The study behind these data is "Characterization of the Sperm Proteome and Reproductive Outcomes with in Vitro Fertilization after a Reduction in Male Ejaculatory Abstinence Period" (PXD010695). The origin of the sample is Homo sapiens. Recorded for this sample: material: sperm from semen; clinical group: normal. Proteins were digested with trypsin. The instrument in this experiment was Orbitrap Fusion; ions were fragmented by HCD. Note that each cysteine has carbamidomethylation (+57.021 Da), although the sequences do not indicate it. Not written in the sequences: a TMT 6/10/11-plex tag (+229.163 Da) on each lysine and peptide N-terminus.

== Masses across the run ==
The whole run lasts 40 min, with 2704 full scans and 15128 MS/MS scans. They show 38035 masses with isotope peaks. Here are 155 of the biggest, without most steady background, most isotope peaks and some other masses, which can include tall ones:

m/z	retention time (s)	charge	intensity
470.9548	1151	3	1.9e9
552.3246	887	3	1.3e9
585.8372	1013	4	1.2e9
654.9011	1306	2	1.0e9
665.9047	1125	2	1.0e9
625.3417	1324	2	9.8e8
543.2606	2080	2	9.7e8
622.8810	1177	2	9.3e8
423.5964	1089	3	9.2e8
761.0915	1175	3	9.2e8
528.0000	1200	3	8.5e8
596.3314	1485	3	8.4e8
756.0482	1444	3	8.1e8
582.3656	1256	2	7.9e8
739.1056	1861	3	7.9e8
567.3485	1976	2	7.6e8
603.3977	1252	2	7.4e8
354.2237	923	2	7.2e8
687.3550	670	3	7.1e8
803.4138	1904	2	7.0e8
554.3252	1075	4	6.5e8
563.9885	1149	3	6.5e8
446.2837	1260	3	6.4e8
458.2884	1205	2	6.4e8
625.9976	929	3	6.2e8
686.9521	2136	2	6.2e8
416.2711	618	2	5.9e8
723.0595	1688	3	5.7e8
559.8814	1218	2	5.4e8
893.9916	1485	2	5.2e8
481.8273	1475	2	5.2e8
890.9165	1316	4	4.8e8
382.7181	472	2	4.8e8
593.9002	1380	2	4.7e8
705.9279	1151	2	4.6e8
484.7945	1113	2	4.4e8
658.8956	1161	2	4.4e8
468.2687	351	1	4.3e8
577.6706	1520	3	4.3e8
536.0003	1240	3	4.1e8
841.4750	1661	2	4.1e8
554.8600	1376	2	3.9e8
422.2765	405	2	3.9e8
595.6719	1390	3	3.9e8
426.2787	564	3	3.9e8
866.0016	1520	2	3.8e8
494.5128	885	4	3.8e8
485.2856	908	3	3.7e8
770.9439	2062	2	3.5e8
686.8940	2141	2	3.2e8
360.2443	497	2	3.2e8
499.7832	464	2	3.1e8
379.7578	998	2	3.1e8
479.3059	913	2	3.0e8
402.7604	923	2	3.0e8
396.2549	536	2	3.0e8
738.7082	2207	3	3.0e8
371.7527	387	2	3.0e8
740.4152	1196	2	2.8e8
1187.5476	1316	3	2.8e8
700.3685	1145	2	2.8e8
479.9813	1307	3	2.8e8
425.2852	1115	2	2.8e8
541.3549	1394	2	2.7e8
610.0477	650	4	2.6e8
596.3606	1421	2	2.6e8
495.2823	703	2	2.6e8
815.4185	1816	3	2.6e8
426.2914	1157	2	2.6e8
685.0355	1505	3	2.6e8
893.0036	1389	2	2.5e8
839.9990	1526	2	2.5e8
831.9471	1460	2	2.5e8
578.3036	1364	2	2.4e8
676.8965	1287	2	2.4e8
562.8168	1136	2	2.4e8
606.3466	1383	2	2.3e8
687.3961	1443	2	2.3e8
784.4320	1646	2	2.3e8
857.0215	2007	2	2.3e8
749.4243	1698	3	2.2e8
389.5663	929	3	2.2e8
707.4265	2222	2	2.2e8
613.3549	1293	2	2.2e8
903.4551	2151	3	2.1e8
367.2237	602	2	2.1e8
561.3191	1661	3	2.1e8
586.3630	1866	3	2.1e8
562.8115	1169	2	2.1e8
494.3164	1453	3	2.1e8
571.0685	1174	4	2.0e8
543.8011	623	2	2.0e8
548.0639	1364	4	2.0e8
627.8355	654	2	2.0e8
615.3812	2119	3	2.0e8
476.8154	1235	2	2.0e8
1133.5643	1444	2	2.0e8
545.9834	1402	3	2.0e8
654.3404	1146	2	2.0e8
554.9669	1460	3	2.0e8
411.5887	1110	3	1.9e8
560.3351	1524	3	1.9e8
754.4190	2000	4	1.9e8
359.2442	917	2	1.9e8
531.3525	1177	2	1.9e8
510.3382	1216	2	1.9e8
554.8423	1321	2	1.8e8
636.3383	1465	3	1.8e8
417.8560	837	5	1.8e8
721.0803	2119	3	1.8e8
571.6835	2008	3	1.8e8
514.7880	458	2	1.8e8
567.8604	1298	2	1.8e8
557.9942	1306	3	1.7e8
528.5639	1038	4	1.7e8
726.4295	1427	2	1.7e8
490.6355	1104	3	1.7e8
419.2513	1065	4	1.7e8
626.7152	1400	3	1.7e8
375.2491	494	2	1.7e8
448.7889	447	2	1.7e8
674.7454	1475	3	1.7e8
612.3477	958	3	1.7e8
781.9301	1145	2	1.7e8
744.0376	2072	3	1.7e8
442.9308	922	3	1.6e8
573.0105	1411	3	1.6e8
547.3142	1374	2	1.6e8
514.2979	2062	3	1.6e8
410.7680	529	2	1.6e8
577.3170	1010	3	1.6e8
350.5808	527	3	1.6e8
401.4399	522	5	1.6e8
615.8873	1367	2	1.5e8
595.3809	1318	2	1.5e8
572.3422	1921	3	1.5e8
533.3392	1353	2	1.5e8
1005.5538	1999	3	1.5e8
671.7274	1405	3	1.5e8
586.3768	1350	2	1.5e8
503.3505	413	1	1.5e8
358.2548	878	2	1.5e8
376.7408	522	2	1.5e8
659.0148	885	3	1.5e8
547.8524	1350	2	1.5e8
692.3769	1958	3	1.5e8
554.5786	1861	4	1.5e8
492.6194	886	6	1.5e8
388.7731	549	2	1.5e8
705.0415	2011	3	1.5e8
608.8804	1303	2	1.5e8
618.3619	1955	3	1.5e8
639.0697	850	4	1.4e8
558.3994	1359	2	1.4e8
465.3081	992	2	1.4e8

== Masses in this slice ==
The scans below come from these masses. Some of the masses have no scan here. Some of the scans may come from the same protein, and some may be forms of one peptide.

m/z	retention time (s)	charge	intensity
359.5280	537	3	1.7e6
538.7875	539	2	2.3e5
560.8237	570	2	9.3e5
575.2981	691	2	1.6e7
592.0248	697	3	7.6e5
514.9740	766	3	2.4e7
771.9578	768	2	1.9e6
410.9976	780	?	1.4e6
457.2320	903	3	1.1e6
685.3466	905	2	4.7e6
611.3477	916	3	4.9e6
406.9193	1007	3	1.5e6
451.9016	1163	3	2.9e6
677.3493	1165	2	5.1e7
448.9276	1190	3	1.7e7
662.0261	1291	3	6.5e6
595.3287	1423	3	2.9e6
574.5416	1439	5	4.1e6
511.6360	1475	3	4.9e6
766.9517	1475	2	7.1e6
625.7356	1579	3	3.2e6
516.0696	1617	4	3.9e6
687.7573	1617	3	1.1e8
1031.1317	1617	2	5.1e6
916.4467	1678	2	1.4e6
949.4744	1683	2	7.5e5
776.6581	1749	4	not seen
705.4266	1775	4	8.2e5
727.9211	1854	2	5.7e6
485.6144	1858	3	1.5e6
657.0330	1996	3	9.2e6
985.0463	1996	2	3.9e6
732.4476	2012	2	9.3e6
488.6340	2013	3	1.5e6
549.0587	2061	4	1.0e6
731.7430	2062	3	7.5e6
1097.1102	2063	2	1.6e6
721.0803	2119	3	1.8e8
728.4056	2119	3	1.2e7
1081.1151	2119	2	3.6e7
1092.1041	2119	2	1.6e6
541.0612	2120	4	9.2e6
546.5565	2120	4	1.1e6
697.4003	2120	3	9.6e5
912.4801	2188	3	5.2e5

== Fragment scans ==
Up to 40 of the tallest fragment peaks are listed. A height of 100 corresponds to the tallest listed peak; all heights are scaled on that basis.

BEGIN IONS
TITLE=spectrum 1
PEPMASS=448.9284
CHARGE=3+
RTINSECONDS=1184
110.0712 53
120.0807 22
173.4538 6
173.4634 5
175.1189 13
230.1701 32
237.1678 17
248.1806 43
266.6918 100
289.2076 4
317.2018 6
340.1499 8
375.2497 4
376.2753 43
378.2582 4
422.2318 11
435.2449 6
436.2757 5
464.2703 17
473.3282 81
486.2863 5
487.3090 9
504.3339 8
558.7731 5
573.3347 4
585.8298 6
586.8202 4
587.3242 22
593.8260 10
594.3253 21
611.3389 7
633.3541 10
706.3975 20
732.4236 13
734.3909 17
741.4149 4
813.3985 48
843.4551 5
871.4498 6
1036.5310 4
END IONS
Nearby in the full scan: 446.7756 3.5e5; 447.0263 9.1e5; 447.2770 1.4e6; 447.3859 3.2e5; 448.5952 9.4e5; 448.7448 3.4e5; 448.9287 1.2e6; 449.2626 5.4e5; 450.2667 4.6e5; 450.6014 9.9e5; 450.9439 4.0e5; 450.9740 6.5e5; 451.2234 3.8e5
Call: SFFSDKR [98%]
From: Transmembrane emp24 domain-containing protein 7 (TMED7, Q9Y3B3)
Fragment ions:
  120.0807 imm. F
  175.1189 y1
  230.1701 cleaved tag
  266.6918 y2^2
  289.2076 a1
  317.2018 b1
  436.2757 a2
  464.2703 b2
  585.8298 b6^2
  611.3389 b3
  813.3985 b5

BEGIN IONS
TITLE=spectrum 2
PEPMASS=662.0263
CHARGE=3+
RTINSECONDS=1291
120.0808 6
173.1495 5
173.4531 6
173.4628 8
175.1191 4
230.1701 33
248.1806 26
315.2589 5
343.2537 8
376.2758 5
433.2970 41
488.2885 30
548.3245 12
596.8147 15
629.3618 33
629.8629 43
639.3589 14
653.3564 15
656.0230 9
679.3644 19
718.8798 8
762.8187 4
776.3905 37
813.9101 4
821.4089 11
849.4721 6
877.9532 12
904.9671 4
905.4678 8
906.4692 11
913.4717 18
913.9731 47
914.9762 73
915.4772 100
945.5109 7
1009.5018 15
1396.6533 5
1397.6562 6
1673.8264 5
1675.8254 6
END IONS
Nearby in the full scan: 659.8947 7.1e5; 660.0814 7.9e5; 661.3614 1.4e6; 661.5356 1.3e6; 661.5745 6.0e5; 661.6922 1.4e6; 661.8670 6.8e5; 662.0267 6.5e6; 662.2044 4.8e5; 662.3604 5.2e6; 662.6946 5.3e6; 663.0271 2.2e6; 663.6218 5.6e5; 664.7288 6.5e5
Call: LCKDCGIMDGK [99%]
From: Tubulin polymerization-promoting protein family member 2 (TPPP2, P59282)
Fragment ions:
  230.1701 cleaved tag
  315.2589 a1
  343.2537 b1
  376.2758 y1
  433.2970 y2
  488.2885 b4^2
  548.3245 y3
  596.8147 b6^2
  653.3564 b7^2
  656.0230 precursor-H2O^3
  679.3644 y4
  718.8798 b8^2
  776.3905 b9^2
  821.4089 y10^2
  849.4721 y6
  1009.5018 y7

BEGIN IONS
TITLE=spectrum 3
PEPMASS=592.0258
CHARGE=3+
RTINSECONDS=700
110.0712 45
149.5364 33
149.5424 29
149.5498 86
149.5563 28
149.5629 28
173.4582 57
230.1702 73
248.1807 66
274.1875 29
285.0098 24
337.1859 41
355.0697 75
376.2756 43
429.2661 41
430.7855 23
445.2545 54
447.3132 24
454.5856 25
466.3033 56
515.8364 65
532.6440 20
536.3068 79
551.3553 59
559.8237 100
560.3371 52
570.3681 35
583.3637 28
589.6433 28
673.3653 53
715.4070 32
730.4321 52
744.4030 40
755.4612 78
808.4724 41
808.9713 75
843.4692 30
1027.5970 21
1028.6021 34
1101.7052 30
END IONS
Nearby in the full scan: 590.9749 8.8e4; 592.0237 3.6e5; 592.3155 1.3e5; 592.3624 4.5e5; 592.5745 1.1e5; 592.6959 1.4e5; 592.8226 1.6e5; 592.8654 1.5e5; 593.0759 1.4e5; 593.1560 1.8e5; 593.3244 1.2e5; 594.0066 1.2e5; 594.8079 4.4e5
Call: KTATAVAHCK [99%]
From: Small ribosomal subunit protein uS9 (RPS16, P62249)
Fragment ions:
  110.0712 imm. H
  230.1702 cleaved tag
  337.1859 y3^2
  376.2756 y1
  430.7855 b4^2
  466.3033 b5^2
  515.8364 b6^2
  536.3068 y2
  551.3553 b7^2
  673.3653 y3
  744.4030 y4
  843.4692 y5
  1101.7052 b7

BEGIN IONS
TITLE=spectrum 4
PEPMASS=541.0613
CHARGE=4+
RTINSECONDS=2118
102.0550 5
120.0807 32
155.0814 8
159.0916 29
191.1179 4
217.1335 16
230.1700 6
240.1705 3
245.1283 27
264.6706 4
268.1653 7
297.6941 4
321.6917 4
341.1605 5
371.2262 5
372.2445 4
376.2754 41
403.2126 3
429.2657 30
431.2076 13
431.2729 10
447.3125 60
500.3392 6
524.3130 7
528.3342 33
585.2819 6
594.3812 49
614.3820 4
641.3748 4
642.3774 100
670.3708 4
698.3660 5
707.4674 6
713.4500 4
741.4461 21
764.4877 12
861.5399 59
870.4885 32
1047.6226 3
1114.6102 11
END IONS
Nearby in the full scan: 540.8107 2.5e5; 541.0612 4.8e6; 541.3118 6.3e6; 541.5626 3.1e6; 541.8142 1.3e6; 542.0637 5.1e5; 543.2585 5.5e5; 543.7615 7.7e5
Call: AAGVNVEPFWPGLFAK [99%]
From: Large ribosomal subunit protein P1 (RPLP1, P05386)
Fragment ions:
  102.0550 imm. E
  120.0807 imm. F
  155.0814 int PG
  159.0916 imm. W
  217.1335 int PF-CO
  230.1700 cleaved tag
  245.1283 int PF
  268.1653 int PGL
  297.6941 y3^2
  341.1605 int WPG
  372.2445 b2
  376.2754 y1
  429.2657 b3
  431.2076 int PFW
  431.2729 y6^2
  447.3125 y2
  500.3392 a4
  524.3130 y7^2
  528.3342 b4
  585.2819 int PFWPG
  594.3812 y3
  614.3820 a5
  642.3774 b5
  698.3660 int PFWPGL
  707.4674 y4
  713.4500 a6
  741.4461 b6
  764.4877 y5
  861.5399 y6
  870.4885 b7
  1047.6226 y7
  1114.6102 b9

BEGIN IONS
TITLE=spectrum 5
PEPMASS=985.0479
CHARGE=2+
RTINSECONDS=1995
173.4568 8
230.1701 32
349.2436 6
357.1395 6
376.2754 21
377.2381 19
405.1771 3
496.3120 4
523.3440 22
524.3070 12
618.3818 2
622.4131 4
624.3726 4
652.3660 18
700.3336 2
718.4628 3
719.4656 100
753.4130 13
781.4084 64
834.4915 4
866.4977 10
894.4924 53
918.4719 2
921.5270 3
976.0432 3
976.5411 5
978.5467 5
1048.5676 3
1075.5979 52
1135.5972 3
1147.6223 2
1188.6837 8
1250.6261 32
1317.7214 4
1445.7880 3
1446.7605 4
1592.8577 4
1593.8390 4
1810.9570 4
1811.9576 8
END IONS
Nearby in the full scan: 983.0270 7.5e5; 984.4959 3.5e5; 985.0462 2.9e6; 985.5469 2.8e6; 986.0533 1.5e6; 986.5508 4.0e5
Call: FFQELPGSDPVFK [99%]
From: Pyridoxal-dependent decarboxylase domain-containing protein 1 (PDXDC1, Q6P996) (or a close relative)
Fragment ions:
  230.1701 cleaved tag
  349.2436 a1
  357.1395 int PGSD
  376.2754 y1
  377.2381 b1
  405.1771 int FQE
  496.3120 a2
  523.3440 y2
  524.3070 b2
  622.4131 y3
  624.3726 a3
  652.3660 b3
  719.4656 y4
  753.4130 a4
  781.4084 b4
  834.4915 y5
  866.4977 a5
  894.4924 b5
  921.5270 y6
  976.0432 precursor-H2O^2
  976.5411 precursor-NH3^2
  978.5467 y7
  1048.5676 b7
  1075.5979 y8
  1135.5972 b8
  1188.6837 y9
  1250.6261 b9
  1317.7214 y10
  1445.7880 y11
  1592.8577 y12

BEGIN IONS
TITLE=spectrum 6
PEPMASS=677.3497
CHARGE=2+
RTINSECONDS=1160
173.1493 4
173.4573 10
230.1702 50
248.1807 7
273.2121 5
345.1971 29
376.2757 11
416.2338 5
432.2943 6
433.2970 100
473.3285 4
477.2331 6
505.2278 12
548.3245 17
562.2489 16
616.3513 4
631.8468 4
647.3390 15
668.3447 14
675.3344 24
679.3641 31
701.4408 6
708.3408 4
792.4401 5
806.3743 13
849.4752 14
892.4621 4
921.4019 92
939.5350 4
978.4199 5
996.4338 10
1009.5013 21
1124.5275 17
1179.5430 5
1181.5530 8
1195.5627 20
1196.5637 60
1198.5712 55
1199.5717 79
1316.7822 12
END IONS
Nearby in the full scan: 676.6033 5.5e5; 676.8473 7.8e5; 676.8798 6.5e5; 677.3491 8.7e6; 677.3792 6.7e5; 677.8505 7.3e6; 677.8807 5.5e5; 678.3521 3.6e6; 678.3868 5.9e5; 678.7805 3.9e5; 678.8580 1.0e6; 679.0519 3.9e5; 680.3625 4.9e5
Against scan 2, the neutral mass is about 630.37 Da lighter. The peaks in common include that scan's y1, y2, y3, y4, y6 and y7.
Call: DCGIMDGK [99%]
From: Tubulin polymerization-promoting protein family member 2 (TPPP2, P59282)
Fragment ions:
  230.1702 cleaved tag
  345.1971 b1
  376.2757 y1
  416.2338 y6-H2O^2
  433.2970 y2
  477.2331 a2
  505.2278 b2
  548.3245 y3
  562.2489 b3
  647.3390 a4
  668.3447 precursor-H2O^2
  675.3344 b4
  679.3641 y4
  806.3743 b5
  849.4752 y6
  921.4019 b6
  978.4199 b7
  1009.5013 y7

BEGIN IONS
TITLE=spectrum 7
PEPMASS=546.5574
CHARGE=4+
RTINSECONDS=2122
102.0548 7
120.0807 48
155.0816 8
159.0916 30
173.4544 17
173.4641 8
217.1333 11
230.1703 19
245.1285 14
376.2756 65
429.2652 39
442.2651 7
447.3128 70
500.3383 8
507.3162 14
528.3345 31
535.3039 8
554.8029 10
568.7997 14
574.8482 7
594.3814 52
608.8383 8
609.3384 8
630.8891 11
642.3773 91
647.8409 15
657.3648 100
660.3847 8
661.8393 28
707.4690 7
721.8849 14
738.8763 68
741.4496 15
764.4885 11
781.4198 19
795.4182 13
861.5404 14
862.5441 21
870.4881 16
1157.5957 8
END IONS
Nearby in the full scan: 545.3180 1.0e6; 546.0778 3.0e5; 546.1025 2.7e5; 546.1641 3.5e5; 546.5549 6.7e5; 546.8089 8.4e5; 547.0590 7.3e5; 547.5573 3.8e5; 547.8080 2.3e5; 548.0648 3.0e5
Call: no peptide assigned

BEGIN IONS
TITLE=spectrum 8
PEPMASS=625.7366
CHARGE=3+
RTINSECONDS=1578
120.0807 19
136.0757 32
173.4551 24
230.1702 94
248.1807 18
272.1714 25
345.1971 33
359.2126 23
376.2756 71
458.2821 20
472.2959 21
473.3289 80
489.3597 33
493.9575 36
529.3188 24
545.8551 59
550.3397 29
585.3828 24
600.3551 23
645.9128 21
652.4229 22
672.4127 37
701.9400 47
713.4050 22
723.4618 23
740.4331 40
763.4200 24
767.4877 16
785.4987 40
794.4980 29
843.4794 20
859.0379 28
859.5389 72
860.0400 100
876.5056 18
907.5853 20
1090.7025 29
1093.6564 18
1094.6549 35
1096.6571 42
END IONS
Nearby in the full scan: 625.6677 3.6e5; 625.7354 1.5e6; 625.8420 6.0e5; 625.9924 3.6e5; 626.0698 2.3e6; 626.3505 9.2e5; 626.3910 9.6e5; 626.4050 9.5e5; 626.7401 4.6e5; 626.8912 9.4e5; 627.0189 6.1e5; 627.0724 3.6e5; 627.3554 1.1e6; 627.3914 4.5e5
Call: ELISLPYKPK [99%]
From: Cilia- and flagella-associated protein HOATZ (HOATZ, Q6PI97)
Fragment ions:
  136.0757 imm. Y
  230.1702 cleaved tag
  359.2126 b1
  376.2756 y1
  472.2959 b2
  473.3289 y2
  545.8551 y5^2
  585.3828 b3
  645.9128 y7^2
  672.4127 b4
  701.9400 b8^2
  767.4877 b5-H2O
  785.4987 b5
  1090.7025 y5
Probably mixed in: DIAAYIK [z=2] - b2 458.2821, y2 489.3597, b3 529.3188, b4 600.3551, y3 652.4229, y4 723.4618, b5 763.4200, y5 794.4980, b6 876.5056, y6 907.5853

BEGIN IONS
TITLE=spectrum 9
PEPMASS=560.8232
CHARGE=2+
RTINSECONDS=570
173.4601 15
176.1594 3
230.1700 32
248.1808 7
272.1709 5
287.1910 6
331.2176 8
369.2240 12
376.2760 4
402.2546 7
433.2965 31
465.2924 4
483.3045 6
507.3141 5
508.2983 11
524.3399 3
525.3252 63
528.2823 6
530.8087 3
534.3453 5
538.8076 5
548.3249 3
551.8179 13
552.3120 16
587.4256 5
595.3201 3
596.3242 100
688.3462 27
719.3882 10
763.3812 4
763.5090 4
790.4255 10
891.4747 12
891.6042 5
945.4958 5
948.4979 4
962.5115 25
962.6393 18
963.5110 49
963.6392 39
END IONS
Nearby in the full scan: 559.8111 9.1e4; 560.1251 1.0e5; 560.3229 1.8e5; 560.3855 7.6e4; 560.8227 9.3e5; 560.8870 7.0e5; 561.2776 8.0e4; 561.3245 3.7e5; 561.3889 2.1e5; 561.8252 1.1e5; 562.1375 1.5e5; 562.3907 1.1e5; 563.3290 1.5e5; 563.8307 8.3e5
Call: TAGNDGK [98%]
From: Cation-independent mannose-6-phosphate receptor (IGF2R, P11717)
Fragment ions:
  230.1700 cleaved tag
  331.2176 b1
  376.2760 y1
  402.2546 b2
  433.2965 y2
  548.3249 y3
  551.8179 precursor-H2O^2
  552.3120 precursor-NH3^2
  688.3462 b5
  719.3882 y5
  790.4255 y6

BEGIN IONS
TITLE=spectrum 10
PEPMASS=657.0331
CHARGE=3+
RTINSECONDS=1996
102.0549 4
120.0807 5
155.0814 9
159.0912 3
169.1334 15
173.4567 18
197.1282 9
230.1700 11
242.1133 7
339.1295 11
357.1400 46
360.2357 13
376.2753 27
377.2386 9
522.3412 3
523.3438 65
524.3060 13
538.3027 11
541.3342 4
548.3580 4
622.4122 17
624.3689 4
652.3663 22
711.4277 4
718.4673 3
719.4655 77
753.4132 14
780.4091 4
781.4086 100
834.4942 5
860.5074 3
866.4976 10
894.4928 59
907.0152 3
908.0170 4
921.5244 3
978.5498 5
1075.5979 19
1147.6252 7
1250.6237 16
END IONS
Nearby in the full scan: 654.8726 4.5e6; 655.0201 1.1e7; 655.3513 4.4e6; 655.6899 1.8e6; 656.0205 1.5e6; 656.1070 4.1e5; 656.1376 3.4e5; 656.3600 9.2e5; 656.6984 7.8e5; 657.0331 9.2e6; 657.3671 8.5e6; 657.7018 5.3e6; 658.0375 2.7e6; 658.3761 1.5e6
The same neutral mass as scan 5, in a different charge state and at about the same time. Recurring here: scan 5's y1, y2, y3, y4, y5, y6, y7 and y8.
Call: FFQELPGSDPVFK [99%]
From: Pyridoxal-dependent decarboxylase domain-containing protein 1 (PDXDC1, Q6P996) (or a close relative)
Fragment ions:
  102.0549 imm. E
  120.0807 imm. F
  155.0814 int PG
  169.1334 int PV-CO
  197.1282 int PV
  230.1700 cleaved tag
  242.1133 int PGS
  357.1400 int PGSD
  360.2357 y4^2
  376.2753 y1
  377.2386 b1
  523.3438 y2
  524.3060 b2
  538.3027 y8^2
  622.4122 y3
  624.3689 a3
  652.3663 b3
  719.4655 y4
  753.4132 a4
  781.4086 b4
  834.4942 y5
  866.4976 a5
  894.4928 b5
  921.5244 y6
  978.5498 y7
  1075.5979 y8
  1250.6237 b9
Probably mixed in: QLFLETADLYATK [z=3] - y3 548.3580, y4 711.4277, b5 860.5074, b8 1147.6252

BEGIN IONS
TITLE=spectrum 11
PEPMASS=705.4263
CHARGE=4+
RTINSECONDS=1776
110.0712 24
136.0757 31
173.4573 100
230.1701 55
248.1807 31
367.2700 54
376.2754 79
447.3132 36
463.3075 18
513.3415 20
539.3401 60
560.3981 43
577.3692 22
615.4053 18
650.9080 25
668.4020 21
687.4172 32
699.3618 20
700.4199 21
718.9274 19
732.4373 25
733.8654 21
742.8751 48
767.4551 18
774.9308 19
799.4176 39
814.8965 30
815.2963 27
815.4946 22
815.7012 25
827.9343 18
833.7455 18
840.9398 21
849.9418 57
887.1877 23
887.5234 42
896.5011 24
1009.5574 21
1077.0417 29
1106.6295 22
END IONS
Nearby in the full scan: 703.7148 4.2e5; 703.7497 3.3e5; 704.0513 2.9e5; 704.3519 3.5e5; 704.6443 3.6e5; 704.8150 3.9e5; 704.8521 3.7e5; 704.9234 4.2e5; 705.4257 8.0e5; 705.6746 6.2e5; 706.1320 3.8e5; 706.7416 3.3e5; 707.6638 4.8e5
Call: KLPVEQFYYLTQN(deam)KK via the M+2 peak [55%]; KLPVEQFYYLTQ(deam)NKK via the M+2 peak [5%]
From: Sperm-associated microtubule inner protein 4 (SPMIP4, Q8N865), if the peptide is right
Fragment ions under the best match:
  136.0757 imm. Y
  230.1701 cleaved tag
  367.2700 y2^2
  376.2754 y1
  513.3415 b5^2
  539.3401 y5^2
  577.3692 b6^2
  650.9080 b7^2
  668.4020 y7-H2O^2
  700.4199 precursor-H2O^4
  732.4373 b8^2
  896.5011 y10^2
  1106.6295 y14-H2O^2

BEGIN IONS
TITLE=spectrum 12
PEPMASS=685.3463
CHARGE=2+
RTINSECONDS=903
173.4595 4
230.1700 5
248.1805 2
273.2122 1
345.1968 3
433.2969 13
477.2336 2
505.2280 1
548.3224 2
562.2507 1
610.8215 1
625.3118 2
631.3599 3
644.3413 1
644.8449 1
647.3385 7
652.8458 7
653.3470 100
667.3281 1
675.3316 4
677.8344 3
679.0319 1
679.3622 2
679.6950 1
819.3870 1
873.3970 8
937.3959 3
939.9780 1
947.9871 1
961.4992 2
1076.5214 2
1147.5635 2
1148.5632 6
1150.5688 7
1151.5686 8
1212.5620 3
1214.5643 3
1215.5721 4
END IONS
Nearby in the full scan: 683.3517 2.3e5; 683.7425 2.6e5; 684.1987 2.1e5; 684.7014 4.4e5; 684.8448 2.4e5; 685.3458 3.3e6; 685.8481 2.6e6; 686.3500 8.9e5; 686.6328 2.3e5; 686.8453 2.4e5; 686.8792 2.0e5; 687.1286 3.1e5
Against scan 6, the neutral mass is about 15.99 Da heavier. The peaks in common include scan 6's b1, b2, b3, b4, y2 and y3. Shifted by that mass: that scan's b6 to 937.3959.
Call: DCGIM(ox)DGK [90%]
From: Tubulin polymerization-promoting protein family member 2 (TPPP2, P59282)
Fragment ions:
  230.1700 cleaved tag
  345.1968 b1
  433.2969 y2
  477.2336 a2
  505.2280 b2
  548.3224 y3
  562.2507 b3
  631.3599 y4-CH4SO
  647.3385 a4
  653.3470 precursor-CH4SO^2
  675.3316 b4
  873.3970 b6-CH4SO
  937.3959 b6
  961.4992 y7-CH4SO

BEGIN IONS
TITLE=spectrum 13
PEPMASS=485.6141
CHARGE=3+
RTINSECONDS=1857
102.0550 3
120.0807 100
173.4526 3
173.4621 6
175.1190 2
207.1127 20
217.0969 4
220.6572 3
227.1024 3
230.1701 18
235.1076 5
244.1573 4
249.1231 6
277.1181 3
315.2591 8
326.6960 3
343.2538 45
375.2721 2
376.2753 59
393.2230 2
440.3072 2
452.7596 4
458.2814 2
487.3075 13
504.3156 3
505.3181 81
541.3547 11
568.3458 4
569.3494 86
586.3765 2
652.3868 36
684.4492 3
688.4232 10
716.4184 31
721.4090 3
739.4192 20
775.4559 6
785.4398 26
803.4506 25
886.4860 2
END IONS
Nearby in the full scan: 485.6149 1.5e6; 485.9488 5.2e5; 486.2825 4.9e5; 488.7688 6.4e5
Call: LPEFSFEK [99%]
From: Endoplasmic reticulum junction formation protein lunapark (LNPK, Q9C0E8)
Fragment ions:
  102.0550 imm. E
  120.0807 imm. F
  207.1127 int FS-CO
  217.0969 int FS-H2O
  227.1024 int PE
  230.1701 cleaved tag
  235.1076 int FS
  244.1573 y2-H2O^2
  249.1231 int EF-CO
  277.1181 int EF
  315.2591 a1
  326.6960 y3^2
  343.2538 b1
  376.2753 y1
  440.3072 b2
  487.3075 y2-H2O
  505.3181 y2
  541.3547 a3
  569.3494 b3
  652.3868 y3
  688.4232 a4
  716.4184 b4
  721.4090 y4-H2O
  739.4192 y4
  775.4559 a5
  785.4398 b5-H2O
  803.4506 b5
  886.4860 y5

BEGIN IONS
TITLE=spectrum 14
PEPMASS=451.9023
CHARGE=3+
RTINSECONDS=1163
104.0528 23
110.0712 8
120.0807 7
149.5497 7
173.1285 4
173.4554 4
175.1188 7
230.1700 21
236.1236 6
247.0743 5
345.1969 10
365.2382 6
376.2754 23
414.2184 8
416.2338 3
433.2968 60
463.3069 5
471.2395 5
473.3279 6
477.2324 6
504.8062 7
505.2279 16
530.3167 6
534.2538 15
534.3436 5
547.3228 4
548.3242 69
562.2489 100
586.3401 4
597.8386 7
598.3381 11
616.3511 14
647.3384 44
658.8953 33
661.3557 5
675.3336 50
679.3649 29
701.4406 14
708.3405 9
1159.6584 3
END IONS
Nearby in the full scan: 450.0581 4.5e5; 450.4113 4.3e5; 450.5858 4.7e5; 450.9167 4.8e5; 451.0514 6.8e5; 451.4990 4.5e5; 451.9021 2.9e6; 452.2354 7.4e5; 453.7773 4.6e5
Same neutral mass as scan 6, at another charge and at about the same time. The peaks in common include that scan's b1, b2, b3, b4, y1, y2, y3 and y4.
Call: DCGIMDGK [99%]
From: Tubulin polymerization-promoting protein family member 2 (TPPP2, P59282)
Fragment ions:
  104.0528 imm. M
  230.1700 cleaved tag
  247.0743 int MD
  345.1969 b1
  376.2754 y1
  416.2338 y6-H2O^2
  433.2968 y2
  477.2324 a2
  505.2279 b2
  530.3167 y3-H2O
  534.2538 a3
  548.3242 y3
  562.2489 b3
  647.3384 a4
  661.3557 y4-H2O
  675.3336 b4
  679.3649 y4

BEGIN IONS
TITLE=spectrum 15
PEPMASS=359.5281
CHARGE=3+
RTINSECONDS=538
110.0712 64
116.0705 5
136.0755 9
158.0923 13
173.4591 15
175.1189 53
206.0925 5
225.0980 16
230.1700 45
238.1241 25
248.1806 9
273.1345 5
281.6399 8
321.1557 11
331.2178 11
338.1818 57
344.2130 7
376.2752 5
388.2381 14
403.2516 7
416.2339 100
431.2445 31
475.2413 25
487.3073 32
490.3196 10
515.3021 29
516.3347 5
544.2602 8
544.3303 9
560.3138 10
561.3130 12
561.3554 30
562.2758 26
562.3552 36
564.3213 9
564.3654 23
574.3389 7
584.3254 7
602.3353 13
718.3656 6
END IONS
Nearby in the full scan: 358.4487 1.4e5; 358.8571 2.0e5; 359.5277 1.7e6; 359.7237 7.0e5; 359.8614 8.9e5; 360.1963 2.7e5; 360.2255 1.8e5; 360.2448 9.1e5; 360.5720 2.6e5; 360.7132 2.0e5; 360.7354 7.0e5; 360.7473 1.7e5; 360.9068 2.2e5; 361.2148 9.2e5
Call: EGVSHYR [99%]
From: GPI-anchor transamidase component PIGT (PIGT, Q969N2)
Fragment ions:
  110.0712 imm. H
  136.0755 imm. Y
  158.0923 y1-NH3
  175.1189 y1
  225.0980 int SH
  230.1700 cleaved tag
  238.1241 y3^2
  281.6399 y4^2
  321.1557 y2-NH3
  331.2178 a1
  338.1818 y2
  388.2381 a2
  416.2339 b2
  475.2413 y3
  487.3073 a3
  515.3021 b3
  544.2602 y4-H2O
  562.2758 y4
  574.3389 a4
  584.3254 b4-H2O
  602.3353 b4
  718.3656 y6

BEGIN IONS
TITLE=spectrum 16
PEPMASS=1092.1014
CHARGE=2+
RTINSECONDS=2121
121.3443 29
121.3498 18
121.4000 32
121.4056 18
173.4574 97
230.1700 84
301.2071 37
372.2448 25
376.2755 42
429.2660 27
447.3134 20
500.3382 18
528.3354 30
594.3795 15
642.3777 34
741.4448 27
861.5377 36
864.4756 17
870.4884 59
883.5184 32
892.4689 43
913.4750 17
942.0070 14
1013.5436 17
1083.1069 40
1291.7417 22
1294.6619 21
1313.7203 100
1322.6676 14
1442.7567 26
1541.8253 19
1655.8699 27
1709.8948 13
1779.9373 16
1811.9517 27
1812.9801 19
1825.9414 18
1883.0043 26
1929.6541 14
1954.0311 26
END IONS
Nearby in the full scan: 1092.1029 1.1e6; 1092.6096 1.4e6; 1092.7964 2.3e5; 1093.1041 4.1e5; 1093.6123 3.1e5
Against scan 4, this peptide measures about 21.97 Da heavier. The peaks in common include scan 4's b3, b4, b5, b6, y1, y2, y3 and y6. Moved by the same mass: that scan's b7 to 892.4689.
Call: AAGVNVEPFWPGLFAK with a sodium ion in place of a proton (+21.982 Da) (unlocalised) [90%]
From: Large ribosomal subunit protein P1 (RPLP1, P05386)
Fragment ions:
  230.1700 cleaved tag
  301.2071 b1
  372.2448 b2
  376.2755 y1
  429.2660 b3
  447.3134 y2
  500.3382 a4
  528.3354 b4
  594.3795 y3
  642.3777 b5
  741.4448 b6
  861.5377 y6
  864.4756 a7
  892.4689 b7
  942.0070 y15^2
  1083.1069 precursor-H2O^2
  1291.7417 y9
  1322.6676 b10
  1442.7567 y10
  1541.8253 y11
  1655.8699 y12
  1811.9517 y14
  1883.0043 y15

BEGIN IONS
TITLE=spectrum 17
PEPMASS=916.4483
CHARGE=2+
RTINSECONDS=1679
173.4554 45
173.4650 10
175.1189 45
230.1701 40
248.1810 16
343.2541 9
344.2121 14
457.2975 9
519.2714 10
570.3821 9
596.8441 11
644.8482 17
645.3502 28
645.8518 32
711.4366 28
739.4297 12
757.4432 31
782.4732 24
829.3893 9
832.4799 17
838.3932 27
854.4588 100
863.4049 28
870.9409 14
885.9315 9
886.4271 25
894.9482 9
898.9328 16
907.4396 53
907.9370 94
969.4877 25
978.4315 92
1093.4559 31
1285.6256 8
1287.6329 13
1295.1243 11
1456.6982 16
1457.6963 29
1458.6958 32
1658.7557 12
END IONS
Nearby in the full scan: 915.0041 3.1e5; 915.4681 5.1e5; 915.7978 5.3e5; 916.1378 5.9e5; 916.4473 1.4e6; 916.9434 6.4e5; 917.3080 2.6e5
Call: no reliable match

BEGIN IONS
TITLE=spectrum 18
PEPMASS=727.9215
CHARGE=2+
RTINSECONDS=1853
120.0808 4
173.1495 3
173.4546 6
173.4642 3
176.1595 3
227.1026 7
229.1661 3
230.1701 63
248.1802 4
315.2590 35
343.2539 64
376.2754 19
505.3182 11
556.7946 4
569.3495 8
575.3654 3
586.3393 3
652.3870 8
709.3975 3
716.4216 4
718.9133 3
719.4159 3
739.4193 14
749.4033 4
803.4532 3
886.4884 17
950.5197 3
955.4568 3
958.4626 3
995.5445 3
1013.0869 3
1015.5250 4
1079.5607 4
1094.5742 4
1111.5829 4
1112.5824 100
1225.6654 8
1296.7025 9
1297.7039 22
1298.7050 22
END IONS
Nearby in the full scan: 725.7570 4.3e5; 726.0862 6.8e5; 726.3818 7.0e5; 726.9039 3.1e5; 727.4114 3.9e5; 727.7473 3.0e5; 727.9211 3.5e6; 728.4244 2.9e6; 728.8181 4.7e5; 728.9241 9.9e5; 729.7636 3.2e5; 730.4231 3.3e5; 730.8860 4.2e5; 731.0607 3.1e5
The same neutral mass as scan 13, at another charge and at about the same time. Recurring here: that scan's b3, b4, b5, y1, y2, y3, y4 and y5.
Call: LPEFSFEK [99%]
From: Endoplasmic reticulum junction formation protein lunapark (LNPK, Q9C0E8)
Fragment ions:
  120.0808 imm. F
  227.1026 int PE
  230.1701 cleaved tag
  315.2590 a1
  343.2539 b1
  376.2754 y1
  505.3182 y2
  556.7946 y7^2
  569.3495 b3
  652.3870 y3
  716.4216 b4
  718.9133 precursor-H2O^2
  719.4159 precursor-H2O^2 isotope
  739.4193 y4
  803.4532 b5
  886.4884 y5
  950.5197 b6
  1015.5250 y6
  1079.5607 b7
  1094.5742 y7-H2O
  1112.5824 y7

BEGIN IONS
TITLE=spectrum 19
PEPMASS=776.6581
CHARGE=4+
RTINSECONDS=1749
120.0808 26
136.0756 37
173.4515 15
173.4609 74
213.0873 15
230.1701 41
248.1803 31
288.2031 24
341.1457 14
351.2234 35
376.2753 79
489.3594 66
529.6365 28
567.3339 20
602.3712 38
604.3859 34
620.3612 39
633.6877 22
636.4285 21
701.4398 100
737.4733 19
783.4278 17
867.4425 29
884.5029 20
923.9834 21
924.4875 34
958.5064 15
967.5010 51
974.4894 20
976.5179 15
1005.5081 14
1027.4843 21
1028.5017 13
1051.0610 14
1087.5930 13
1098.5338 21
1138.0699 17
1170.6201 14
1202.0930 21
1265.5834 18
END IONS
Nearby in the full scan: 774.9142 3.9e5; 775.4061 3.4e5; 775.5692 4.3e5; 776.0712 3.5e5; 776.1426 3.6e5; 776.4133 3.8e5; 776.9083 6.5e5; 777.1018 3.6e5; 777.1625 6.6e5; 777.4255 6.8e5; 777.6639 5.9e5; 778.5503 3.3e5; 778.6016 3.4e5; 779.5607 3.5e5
Call: NYIYEDAYDKLSPENEPDLK [99%]
From: Ubiquitin-protein ligase E3C (UBE3C, Q15386)
Fragment ions:
  136.0756 imm. Y
  213.0873 int PD
  230.1701 cleaved tag
  341.1457 int PEN
  351.2234 y4^2
  376.2753 y1
  489.3594 y2
  604.3859 y3
  620.3612 b3
  701.4398 y4
  783.4278 b4
  867.4425 b10^2
  923.9834 b11^2
  924.4875 b11^2 isotope
  967.5010 b12^2
  1027.4843 b6
  1098.5338 b7
  1170.6201 y8
  1202.0930 b16^2

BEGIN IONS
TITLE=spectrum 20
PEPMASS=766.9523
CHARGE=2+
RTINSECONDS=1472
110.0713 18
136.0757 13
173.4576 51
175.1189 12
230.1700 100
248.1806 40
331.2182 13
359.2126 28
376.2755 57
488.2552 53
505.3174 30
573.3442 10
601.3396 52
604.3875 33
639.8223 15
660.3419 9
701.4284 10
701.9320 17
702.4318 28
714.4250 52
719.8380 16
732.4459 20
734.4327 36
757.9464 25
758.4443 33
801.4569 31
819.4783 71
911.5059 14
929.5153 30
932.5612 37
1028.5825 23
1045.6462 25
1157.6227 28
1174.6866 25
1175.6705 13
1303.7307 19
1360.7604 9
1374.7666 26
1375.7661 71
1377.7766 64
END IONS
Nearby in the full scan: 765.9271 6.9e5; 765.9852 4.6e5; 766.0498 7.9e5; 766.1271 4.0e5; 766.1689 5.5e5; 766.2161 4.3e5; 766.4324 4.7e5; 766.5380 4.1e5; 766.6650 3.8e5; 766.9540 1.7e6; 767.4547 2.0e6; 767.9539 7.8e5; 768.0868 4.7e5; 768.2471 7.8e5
Call: EELLSQVEK [99%]
From: Outer dynein arm-docking complex subunit 1 (ODAD1, Q96M63)
Fragment ions:
  230.1700 cleaved tag
  331.2182 a1
  359.2126 b1
  376.2755 y1
  488.2552 b2
  505.3174 y2
  573.3442 a3
  601.3396 b3
  604.3875 y3
  714.4250 b4
  732.4459 y4
  757.9464 precursor-H2O^2
  758.4443 precursor-NH3^2
  801.4569 b5
  819.4783 y5
  911.5059 b6-H2O
  929.5153 b6
  932.5612 y6
  1028.5825 b7
  1045.6462 y7
  1157.6227 b8
  1174.6866 y8

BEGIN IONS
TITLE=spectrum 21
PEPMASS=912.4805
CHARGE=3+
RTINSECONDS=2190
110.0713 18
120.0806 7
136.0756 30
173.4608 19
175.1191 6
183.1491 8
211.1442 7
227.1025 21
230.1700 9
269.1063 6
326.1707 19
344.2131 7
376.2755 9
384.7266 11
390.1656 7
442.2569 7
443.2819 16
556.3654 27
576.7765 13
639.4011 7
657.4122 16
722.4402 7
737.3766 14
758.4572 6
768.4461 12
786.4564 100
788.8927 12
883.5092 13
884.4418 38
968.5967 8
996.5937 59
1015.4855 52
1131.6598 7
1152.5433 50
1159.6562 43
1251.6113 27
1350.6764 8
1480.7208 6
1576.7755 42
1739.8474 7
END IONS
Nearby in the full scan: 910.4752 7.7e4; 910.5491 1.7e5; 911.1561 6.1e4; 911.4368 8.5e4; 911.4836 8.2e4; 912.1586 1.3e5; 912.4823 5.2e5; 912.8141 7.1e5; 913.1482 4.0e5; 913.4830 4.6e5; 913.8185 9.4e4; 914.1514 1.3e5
Call: NVITEPIYPEVVHMFAVNMFR [99%]
From: Serine/threonine-protein phosphatase 2A 56 kDa regulatory subunit gamma isoform (PPP2R5C, Q13362)
Fragment ions:
  110.0713 imm. H
  120.0806 imm. F
  136.0756 imm. Y
  175.1191 y1
  183.1491 int PI-CO
  211.1442 int PI
  227.1025 int EP
  230.1700 cleaved tag
  269.1063 int HM
  326.1707 int PEV
  344.2131 b1
  390.1656 int YPE
  443.2819 b2
  556.3654 b3
  576.7765 y9^2
  639.4011 b4-H2O
  657.4122 b4
  737.3766 y6
  758.4572 a5
  768.4461 b5-H2O
  786.4564 b5
  788.8927 y13^2
  883.5092 b6
  884.4418 y7
  968.5967 a7
  996.5937 b7
  1015.4855 y8
  1131.6598 a8
  1152.5433 y9
  1159.6562 b8
  1251.6113 y10
  1350.6764 y11
  1576.7755 y13
  1739.8474 y14

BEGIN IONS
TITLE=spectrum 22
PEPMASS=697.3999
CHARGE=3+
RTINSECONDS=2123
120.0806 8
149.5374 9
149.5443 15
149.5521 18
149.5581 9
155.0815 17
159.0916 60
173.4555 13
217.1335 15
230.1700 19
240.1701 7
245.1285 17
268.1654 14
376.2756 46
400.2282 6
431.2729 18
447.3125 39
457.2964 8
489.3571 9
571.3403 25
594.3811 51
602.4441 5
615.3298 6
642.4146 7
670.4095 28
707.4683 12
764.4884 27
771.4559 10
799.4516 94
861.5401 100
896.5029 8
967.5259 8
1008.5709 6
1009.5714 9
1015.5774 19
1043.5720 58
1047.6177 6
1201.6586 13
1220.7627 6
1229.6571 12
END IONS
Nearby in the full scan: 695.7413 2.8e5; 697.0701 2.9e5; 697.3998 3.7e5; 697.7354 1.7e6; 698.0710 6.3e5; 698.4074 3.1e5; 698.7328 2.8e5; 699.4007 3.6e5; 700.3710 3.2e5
Compared with scan 4, this peptide measures about 71.04 Da lighter. The two peak together, so the shorter may have broken off the longer in the ion source. Shared peaks include that scan's y1, y2, y3, y4, y5, y6, y6^2 and y7. Shifted by that mass: that scan's b4 to 457.2964 (b3 here), b5 to 571.3403 (b4 here), b6 to 670.4095 (b5 here), b7 to 799.4516 (b6 here), b9 to 1043.5720 (b8 here).
Call: AGVNVEPFWPGLFAK [99%]
From: Large ribosomal subunit protein P1 (RPLP1, P05386)
Fragment ions:
  120.0806 imm. F
  155.0815 int PG
  159.0916 imm. W
  217.1335 int PF-CO
  230.1700 cleaved tag
  245.1285 int PF
  268.1654 int PGL
  376.2756 y1
  431.2729 y6^2
  447.3125 y2
  457.2964 b3
  571.3403 b4
  594.3811 y3
  642.4146 a5
  670.4095 b5
  707.4683 y4
  764.4884 y5
  771.4559 a6
  799.4516 b6
  861.5401 y6
  896.5029 b7
  1015.5774 a8
  1043.5720 b8
  1047.6177 y7
  1201.6586 a9
  1229.6571 b9

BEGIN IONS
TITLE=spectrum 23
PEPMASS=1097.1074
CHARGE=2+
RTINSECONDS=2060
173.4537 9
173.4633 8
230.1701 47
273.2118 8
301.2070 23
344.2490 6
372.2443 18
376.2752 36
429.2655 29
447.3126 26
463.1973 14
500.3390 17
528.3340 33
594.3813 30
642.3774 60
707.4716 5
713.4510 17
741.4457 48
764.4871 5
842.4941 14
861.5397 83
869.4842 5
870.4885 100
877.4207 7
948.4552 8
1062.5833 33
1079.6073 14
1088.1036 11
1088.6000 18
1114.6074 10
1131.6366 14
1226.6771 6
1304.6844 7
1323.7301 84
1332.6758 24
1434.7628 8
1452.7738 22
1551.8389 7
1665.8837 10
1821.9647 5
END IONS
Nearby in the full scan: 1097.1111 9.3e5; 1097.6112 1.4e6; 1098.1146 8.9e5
Against scan 4, this peptide measures about 31.98 Da heavier. The peaks in common include scan 4's b7, b9, y1, y2, y3, y4, y5 and y6. Shifted by that mass: that scan's y7 to 1079.6073.
Call: AAGVNVEPFW(diox)PGLFAK [90%]
From: Large ribosomal subunit protein P1 (RPLP1, P05386)
Fragment ions:
  230.1701 cleaved tag
  273.2118 a1
  301.2070 b1
  344.2490 a2
  372.2443 b2
  376.2752 y1
  429.2655 b3
  447.3126 y2
  463.1973 int PFW(diox)
  500.3390 a4
  528.3340 b4
  594.3813 y3
  642.3774 b5
  707.4716 y4
  713.4510 a6
  741.4457 b6
  764.4871 y5
  842.4941 a7
  861.5397 y6
  870.4885 b7
  1062.5833 y7-NH3
  1079.6073 y7
  1088.1036 precursor-H2O^2
  1088.6000 precursor-NH3^2
  1114.6074 b9
  1226.6771 y8
  1304.6844 a10
  1323.7301 y9
  1332.6758 b10
  1434.7628 y10-H2O
  1452.7738 y10
  1551.8389 y11
  1665.8837 y12
  1821.9647 y14

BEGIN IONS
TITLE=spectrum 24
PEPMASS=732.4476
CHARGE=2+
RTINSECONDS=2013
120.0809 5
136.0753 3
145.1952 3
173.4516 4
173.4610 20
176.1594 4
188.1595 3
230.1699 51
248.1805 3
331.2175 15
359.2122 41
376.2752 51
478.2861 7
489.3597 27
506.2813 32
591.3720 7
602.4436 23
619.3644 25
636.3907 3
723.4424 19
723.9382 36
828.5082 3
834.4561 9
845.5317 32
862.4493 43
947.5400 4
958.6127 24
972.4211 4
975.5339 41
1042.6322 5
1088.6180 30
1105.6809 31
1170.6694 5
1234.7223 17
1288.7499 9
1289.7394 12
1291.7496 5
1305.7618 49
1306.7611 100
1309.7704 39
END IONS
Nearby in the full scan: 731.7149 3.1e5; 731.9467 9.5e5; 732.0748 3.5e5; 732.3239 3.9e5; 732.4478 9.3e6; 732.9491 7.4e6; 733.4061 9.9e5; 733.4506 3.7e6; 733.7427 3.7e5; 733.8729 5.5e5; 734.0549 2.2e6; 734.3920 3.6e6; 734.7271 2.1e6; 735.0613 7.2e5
Call: EFLNELLK [99%]
From: Ubiquitin-protein ligase E3C (UBE3C, Q15386)
Fragment ions:
  120.0809 imm. F
  230.1699 cleaved tag
  331.2175 a1
  359.2122 b1
  376.2752 y1
  478.2861 a2
  489.3597 y2
  506.2813 b2
  591.3720 a3
  602.4436 y3
  619.3644 b3
  723.4424 precursor-H2O^2
  723.9382 precursor-NH3^2
  828.5082 y5-NH3
  834.4561 a5
  845.5317 y5
  862.4493 b5
  947.5400 a6
  958.6127 y6
  975.5339 b6
  1088.6180 b7
  1105.6809 y7

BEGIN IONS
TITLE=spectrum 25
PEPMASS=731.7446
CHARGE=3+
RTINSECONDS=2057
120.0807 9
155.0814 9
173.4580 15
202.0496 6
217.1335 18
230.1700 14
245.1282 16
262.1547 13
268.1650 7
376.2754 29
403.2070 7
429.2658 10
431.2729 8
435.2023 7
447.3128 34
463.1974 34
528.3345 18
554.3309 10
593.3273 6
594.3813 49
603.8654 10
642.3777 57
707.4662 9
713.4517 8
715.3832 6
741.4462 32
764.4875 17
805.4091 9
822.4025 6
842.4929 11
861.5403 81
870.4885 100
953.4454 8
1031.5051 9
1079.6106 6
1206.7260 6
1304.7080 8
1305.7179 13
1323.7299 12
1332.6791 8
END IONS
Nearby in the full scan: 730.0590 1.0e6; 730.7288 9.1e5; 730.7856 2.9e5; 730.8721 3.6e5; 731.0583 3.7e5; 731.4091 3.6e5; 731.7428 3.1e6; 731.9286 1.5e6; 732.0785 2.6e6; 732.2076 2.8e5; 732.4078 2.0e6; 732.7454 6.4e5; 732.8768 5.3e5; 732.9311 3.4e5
Same neutral mass as scan 23, at another charge and at about the same time. Shared peaks include that scan's y1, y2, y3, y4, y5, y6, y7 and y9.
Call: AAGVNVEPFW(diox)PGLFAK [90%]
From: Large ribosomal subunit protein P1 (RPLP1, P05386)
Fragment ions:
  120.0807 imm. F
  155.0814 int PG
  217.1335 int PF-CO
  230.1700 cleaved tag
  245.1282 int PF
  268.1650 int PGL
  376.2754 y1
  429.2658 b3
  431.2729 y6^2
  447.3128 y2
  463.1974 int PFW(diox)
  528.3345 b4
  594.3813 y3
  642.3777 b5
  707.4662 y4
  713.4517 a6
  741.4462 b6
  764.4875 y5
  842.4929 a7
  861.5403 y6
  870.4885 b7
  1079.6106 y7
  1323.7299 y9
  1332.6791 b10

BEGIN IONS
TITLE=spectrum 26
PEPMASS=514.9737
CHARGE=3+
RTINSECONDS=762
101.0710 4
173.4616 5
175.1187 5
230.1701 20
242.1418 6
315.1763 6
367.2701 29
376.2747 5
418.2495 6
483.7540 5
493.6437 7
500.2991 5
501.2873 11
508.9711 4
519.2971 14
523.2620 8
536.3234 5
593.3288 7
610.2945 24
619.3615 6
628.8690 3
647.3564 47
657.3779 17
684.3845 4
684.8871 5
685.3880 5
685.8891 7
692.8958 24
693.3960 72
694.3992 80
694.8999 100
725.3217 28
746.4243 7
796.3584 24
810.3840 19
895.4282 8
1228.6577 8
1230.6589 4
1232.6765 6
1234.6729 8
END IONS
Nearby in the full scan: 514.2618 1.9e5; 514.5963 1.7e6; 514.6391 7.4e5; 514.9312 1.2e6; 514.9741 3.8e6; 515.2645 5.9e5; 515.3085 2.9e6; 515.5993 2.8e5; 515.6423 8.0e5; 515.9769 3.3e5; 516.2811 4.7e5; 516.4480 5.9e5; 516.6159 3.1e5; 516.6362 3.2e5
Call: GSGTYDKK [90%]
From: Tubulin polymerization-promoting protein family member 2 (TPPP2, P59282)
Fragment ions:
  230.1701 cleaved tag
  367.2701 y2^2
  376.2747 y1
  508.9711 precursor-H2O^3
  628.8690 y7^2
  810.3840 b6
Probably mixed in: STTQVADSGYQR [z=3] - y1 175.1187, b2 418.2495, b3 519.2971, y4 523.2620, y5 610.2945, b4 647.3564, y6 725.3217, b5 746.4243, y7 796.3584, y8 895.4282

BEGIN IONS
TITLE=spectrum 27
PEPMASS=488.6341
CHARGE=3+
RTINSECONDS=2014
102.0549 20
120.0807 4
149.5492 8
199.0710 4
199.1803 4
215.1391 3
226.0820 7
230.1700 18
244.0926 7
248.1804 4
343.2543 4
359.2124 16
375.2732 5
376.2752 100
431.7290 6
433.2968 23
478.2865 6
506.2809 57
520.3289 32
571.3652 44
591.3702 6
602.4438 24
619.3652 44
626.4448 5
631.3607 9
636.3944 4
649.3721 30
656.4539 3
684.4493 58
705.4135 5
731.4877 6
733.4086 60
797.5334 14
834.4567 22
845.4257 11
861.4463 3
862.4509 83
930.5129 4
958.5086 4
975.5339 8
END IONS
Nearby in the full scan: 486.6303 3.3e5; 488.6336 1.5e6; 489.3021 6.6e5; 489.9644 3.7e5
The same neutral mass as scan 24, at another charge and at about the same time. Shared peaks include scan 24's b1, b2, b3, b5, b6, y1 and y3.
Call: EFLNELLK [99%]
From: Ubiquitin-protein ligase E3C (UBE3C, Q15386)
Fragment ions:
  102.0549 imm. E
  120.0807 imm. F
  226.0820 int NE-H2O
  230.1700 cleaved tag
  244.0926 int NE
  359.2124 b1
  376.2752 y1
  478.2865 a2
  506.2809 b2
  591.3702 a3
  602.4438 y3
  619.3652 b3
  705.4135 a4
  731.4877 y4
  733.4086 b4
  834.4567 a5
  845.4257 b5-NH3
  862.4509 b5
  958.5086 b6-NH3
  975.5339 b6

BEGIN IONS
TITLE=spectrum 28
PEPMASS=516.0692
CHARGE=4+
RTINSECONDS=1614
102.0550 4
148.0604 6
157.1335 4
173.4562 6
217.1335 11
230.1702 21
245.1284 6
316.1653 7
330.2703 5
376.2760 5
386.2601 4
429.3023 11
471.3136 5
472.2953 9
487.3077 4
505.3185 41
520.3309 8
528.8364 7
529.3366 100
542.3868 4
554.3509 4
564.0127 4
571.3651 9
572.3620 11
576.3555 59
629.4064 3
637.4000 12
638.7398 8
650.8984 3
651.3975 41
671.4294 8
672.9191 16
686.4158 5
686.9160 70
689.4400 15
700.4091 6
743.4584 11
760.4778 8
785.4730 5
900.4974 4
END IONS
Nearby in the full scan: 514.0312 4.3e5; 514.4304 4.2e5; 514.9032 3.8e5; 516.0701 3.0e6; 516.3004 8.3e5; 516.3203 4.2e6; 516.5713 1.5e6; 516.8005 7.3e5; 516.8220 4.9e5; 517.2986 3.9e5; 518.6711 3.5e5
Call: IEVEKPFAIAKE [99%]
From: Peptidyl-prolyl cis-trans isomerase B (PPIB, P23284)
Fragment ions:
  102.0550 imm. E
  148.0604 y1
  217.1335 int PF-CO
  230.1702 cleaved tag
  245.1284 int PF
  316.1653 int PFA
  429.3023 int AK
  472.2953 b2
  487.3077 y2-H2O
  505.3185 y2
  520.3309 b5-H2O^2
  529.3366 b5^2
  542.3868 int IAK
  571.3651 b3
  576.3555 y3
  638.7398 b11^3
  651.3975 b7^2
  671.4294 y4-H2O
  672.9191 y8-NH3^2
  686.9160 b8^2
  689.4400 y4
  700.4091 b4
  743.4584 b9^2
  760.4778 y5

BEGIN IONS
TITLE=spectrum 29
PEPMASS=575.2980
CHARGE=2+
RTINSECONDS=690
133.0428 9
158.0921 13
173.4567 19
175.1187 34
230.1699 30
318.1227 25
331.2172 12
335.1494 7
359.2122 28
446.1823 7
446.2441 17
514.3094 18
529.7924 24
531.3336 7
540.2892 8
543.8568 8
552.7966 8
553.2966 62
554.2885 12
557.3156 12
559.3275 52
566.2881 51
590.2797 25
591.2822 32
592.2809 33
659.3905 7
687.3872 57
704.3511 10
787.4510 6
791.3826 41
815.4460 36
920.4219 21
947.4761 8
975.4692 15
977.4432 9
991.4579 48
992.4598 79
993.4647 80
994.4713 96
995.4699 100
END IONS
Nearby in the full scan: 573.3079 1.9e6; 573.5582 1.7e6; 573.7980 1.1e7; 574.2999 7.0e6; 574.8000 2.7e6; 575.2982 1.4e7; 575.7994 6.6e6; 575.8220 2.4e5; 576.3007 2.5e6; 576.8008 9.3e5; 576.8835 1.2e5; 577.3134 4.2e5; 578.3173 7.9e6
Call: ESLQQCR [99%]
From: Sperm-associated microtubule inner protein 4 (SPMIP4, Q8N865)
Fragment ions:
  133.0428 imm. C(cam)
  158.0921 y1-NH3
  175.1187 y1
  230.1699 cleaved tag
  318.1227 y2-NH3
  331.2172 a1
  335.1494 y2
  359.2122 b1
  446.1823 y3-NH3
  446.2441 b2
  531.3336 a3
  559.3275 b3
  566.2881 precursor-H2O^2
  659.3905 a4
  687.3872 b4
  704.3511 y5
  787.4510 a5
  791.3826 y6
  815.4460 b5
  947.4761 a6
  975.4692 b6

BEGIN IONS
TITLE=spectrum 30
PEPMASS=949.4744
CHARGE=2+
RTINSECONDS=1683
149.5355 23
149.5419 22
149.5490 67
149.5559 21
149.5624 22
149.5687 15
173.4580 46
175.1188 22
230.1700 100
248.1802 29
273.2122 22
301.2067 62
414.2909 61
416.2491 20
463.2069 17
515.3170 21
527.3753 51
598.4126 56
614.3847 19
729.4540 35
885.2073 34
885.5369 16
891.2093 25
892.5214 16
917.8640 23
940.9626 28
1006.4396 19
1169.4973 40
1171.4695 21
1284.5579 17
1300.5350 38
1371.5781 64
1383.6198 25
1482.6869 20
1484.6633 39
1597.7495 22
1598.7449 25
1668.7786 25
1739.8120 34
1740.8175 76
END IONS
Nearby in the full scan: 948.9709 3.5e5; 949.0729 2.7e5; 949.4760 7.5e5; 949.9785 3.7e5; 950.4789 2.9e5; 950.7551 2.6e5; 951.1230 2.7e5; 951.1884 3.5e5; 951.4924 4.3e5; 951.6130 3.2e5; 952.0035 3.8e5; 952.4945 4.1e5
Call: ALLAMYTNQAEQCR [99%]
From: Signal recognition particle subunit SRP72 (SRP72, O76094)
Fragment ions:
  175.1188 y1
  230.1700 cleaved tag
  273.2122 a1
  301.2067 b1
  414.2909 b2
  463.2069 y3
  527.3753 b3
  598.4126 b4
  729.4540 b5
  892.5214 b6
  940.9626 precursor-NH3^2
  1006.4396 y8
  1169.4973 y9
  1300.5350 y10
  1371.5781 y11
  1484.6633 y12
  1597.7495 y13
  1598.7449 y13 isotope

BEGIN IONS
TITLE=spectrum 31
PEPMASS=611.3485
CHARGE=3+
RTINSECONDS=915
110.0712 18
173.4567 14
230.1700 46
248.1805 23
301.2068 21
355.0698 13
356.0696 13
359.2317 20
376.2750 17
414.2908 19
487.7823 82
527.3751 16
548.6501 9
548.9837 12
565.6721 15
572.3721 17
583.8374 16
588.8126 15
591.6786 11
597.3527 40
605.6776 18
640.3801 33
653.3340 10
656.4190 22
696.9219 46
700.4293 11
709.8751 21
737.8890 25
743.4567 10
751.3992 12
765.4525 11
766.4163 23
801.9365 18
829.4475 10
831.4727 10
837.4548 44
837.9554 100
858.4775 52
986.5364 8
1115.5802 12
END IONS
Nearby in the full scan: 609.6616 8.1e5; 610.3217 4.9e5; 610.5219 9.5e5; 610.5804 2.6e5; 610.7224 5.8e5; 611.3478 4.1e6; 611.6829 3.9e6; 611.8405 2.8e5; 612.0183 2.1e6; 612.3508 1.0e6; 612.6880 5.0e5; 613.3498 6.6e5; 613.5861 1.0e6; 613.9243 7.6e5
Call: AIIESDQEQGRK [99%]
From: Secernin-1 (SCRN1, Q12765)
Fragment ions:
  230.1700 cleaved tag
  301.2068 b1
  359.2317 y4^2
  376.2750 y1
  414.2908 b2
  487.7823 y6^2
  527.3751 b3
  572.3721 y3-NH3
  588.8126 y8^2
  605.6776 precursor-NH3^3
  653.3340 y9^2
  656.4190 b4
  700.4293 y4-NH3
  709.8751 y10^2
  743.4567 b5
  766.4163 y11^2
  858.4775 b6
  986.5364 b7
  1115.5802 b8

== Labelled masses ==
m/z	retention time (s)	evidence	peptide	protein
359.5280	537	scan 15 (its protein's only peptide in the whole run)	EGVSHYR	PIGT (rests on one peptide)
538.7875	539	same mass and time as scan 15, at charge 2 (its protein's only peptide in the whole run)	EGVSHYR	PIGT (rests on one peptide)
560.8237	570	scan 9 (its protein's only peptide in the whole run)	TAGNDGK	IGF2R (rests on one peptide)
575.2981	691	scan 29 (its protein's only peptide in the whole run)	ESLQQCR	SPMIP4 (rests on one peptide)
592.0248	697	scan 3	KTATAVAHCK	RPS16
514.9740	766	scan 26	GSGTYDKK	TPPP2
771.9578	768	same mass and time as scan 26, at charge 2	GSGTYDKK	TPPP2
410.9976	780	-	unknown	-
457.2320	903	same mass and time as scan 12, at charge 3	DCGIM(ox)DGK	TPPP2
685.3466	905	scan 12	DCGIM(ox)DGK	TPPP2
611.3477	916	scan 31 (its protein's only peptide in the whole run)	AIIESDQEQGRK	SCRN1 (rests on one peptide)
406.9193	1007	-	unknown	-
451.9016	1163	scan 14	DCGIMDGK	TPPP2
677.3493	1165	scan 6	DCGIMDGK	TPPP2
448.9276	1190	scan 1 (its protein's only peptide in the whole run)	SFFSDKR	TMED7 (rests on one peptide)
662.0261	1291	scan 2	LCKDCGIMDGK	TPPP2
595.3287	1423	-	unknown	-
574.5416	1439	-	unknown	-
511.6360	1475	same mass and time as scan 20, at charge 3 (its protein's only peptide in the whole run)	EELLSQVEK	ODAD1 (rests on one peptide)
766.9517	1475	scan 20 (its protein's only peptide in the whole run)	EELLSQVEK	ODAD1 (rests on one peptide)
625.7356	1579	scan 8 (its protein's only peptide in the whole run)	ELISLPYKPK	HOATZ (rests on one peptide)
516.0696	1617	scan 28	IEVEKPFAIAKE	PPIB
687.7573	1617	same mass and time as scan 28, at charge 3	IEVEKPFAIAKE	PPIB
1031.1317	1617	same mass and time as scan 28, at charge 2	IEVEKPFAIAKE	PPIB
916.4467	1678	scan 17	unknown	-
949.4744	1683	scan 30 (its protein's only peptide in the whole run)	ALLAMYTNQAEQCR	SRP72 (rests on one peptide)
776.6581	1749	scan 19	NYIYEDAYDKLSPENEPDLK	UBE3C
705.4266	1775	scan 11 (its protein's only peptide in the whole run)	KLPVEQFYYLTQN(deam)KK via the M+2 peak (uncertain)	SPMIP4, if the peptide is right (rests on one peptide)
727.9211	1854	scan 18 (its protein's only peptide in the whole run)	LPEFSFEK	LNPK (rests on one peptide)
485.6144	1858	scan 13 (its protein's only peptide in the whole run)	LPEFSFEK	LNPK (rests on one peptide)
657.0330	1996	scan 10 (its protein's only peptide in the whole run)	FFQELPGSDPVFK	PDXDC1 (or a close relative) (rests on one peptide)
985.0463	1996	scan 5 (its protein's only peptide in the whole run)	FFQELPGSDPVFK	PDXDC1 (or a close relative) (rests on one peptide)
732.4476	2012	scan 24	EFLNELLK	UBE3C
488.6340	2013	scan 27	EFLNELLK	UBE3C
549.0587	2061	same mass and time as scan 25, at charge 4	AAGVNVEPFW(diox)PGLFAK	RPLP1
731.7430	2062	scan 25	AAGVNVEPFW(diox)PGLFAK	RPLP1
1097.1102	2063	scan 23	AAGVNVEPFW(diox)PGLFAK	RPLP1
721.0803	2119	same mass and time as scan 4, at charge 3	AAGVNVEPFWPGLFAK	RPLP1
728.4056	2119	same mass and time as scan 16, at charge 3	AAGVNVEPFWPGLFAK + a sodium ion in place of a proton (+21.982 Da) (site open)	RPLP1
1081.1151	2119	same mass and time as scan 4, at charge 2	AAGVNVEPFWPGLFAK	RPLP1
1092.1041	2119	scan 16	AAGVNVEPFWPGLFAK with a sodium ion in place of a proton (+21.982 Da); the site is not settled	RPLP1
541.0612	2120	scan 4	AAGVNVEPFWPGLFAK	RPLP1
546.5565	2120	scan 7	unknown	-
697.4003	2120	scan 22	AGVNVEPFWPGLFAK	RPLP1
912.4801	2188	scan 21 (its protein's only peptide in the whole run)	NVITEPIYPEVVHMFAVNMFR	PPP2R5C (rests on one peptide)

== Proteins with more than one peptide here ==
- Scans 2, 6, 12, 14 and 26: 3 peptides of Tubulin polymerization-promoting protein family member 2 (TPPP2, P59282). These scans cover residues 33-43 and 161-168 of its 170 residues.
- Scans 4, 16, 22, 23 and 25: 2 peptides of Large ribosomal subunit protein P1 (RPLP1, P05386). These scans cover residues 34-49 of its 114 residues.
- Scans 19, 24 and 27: 2 peptides of Ubiquitin-protein ligase E3C (UBE3C, Q15386). These scans cover residues 730-749 and 775-782 of its 1083 residues.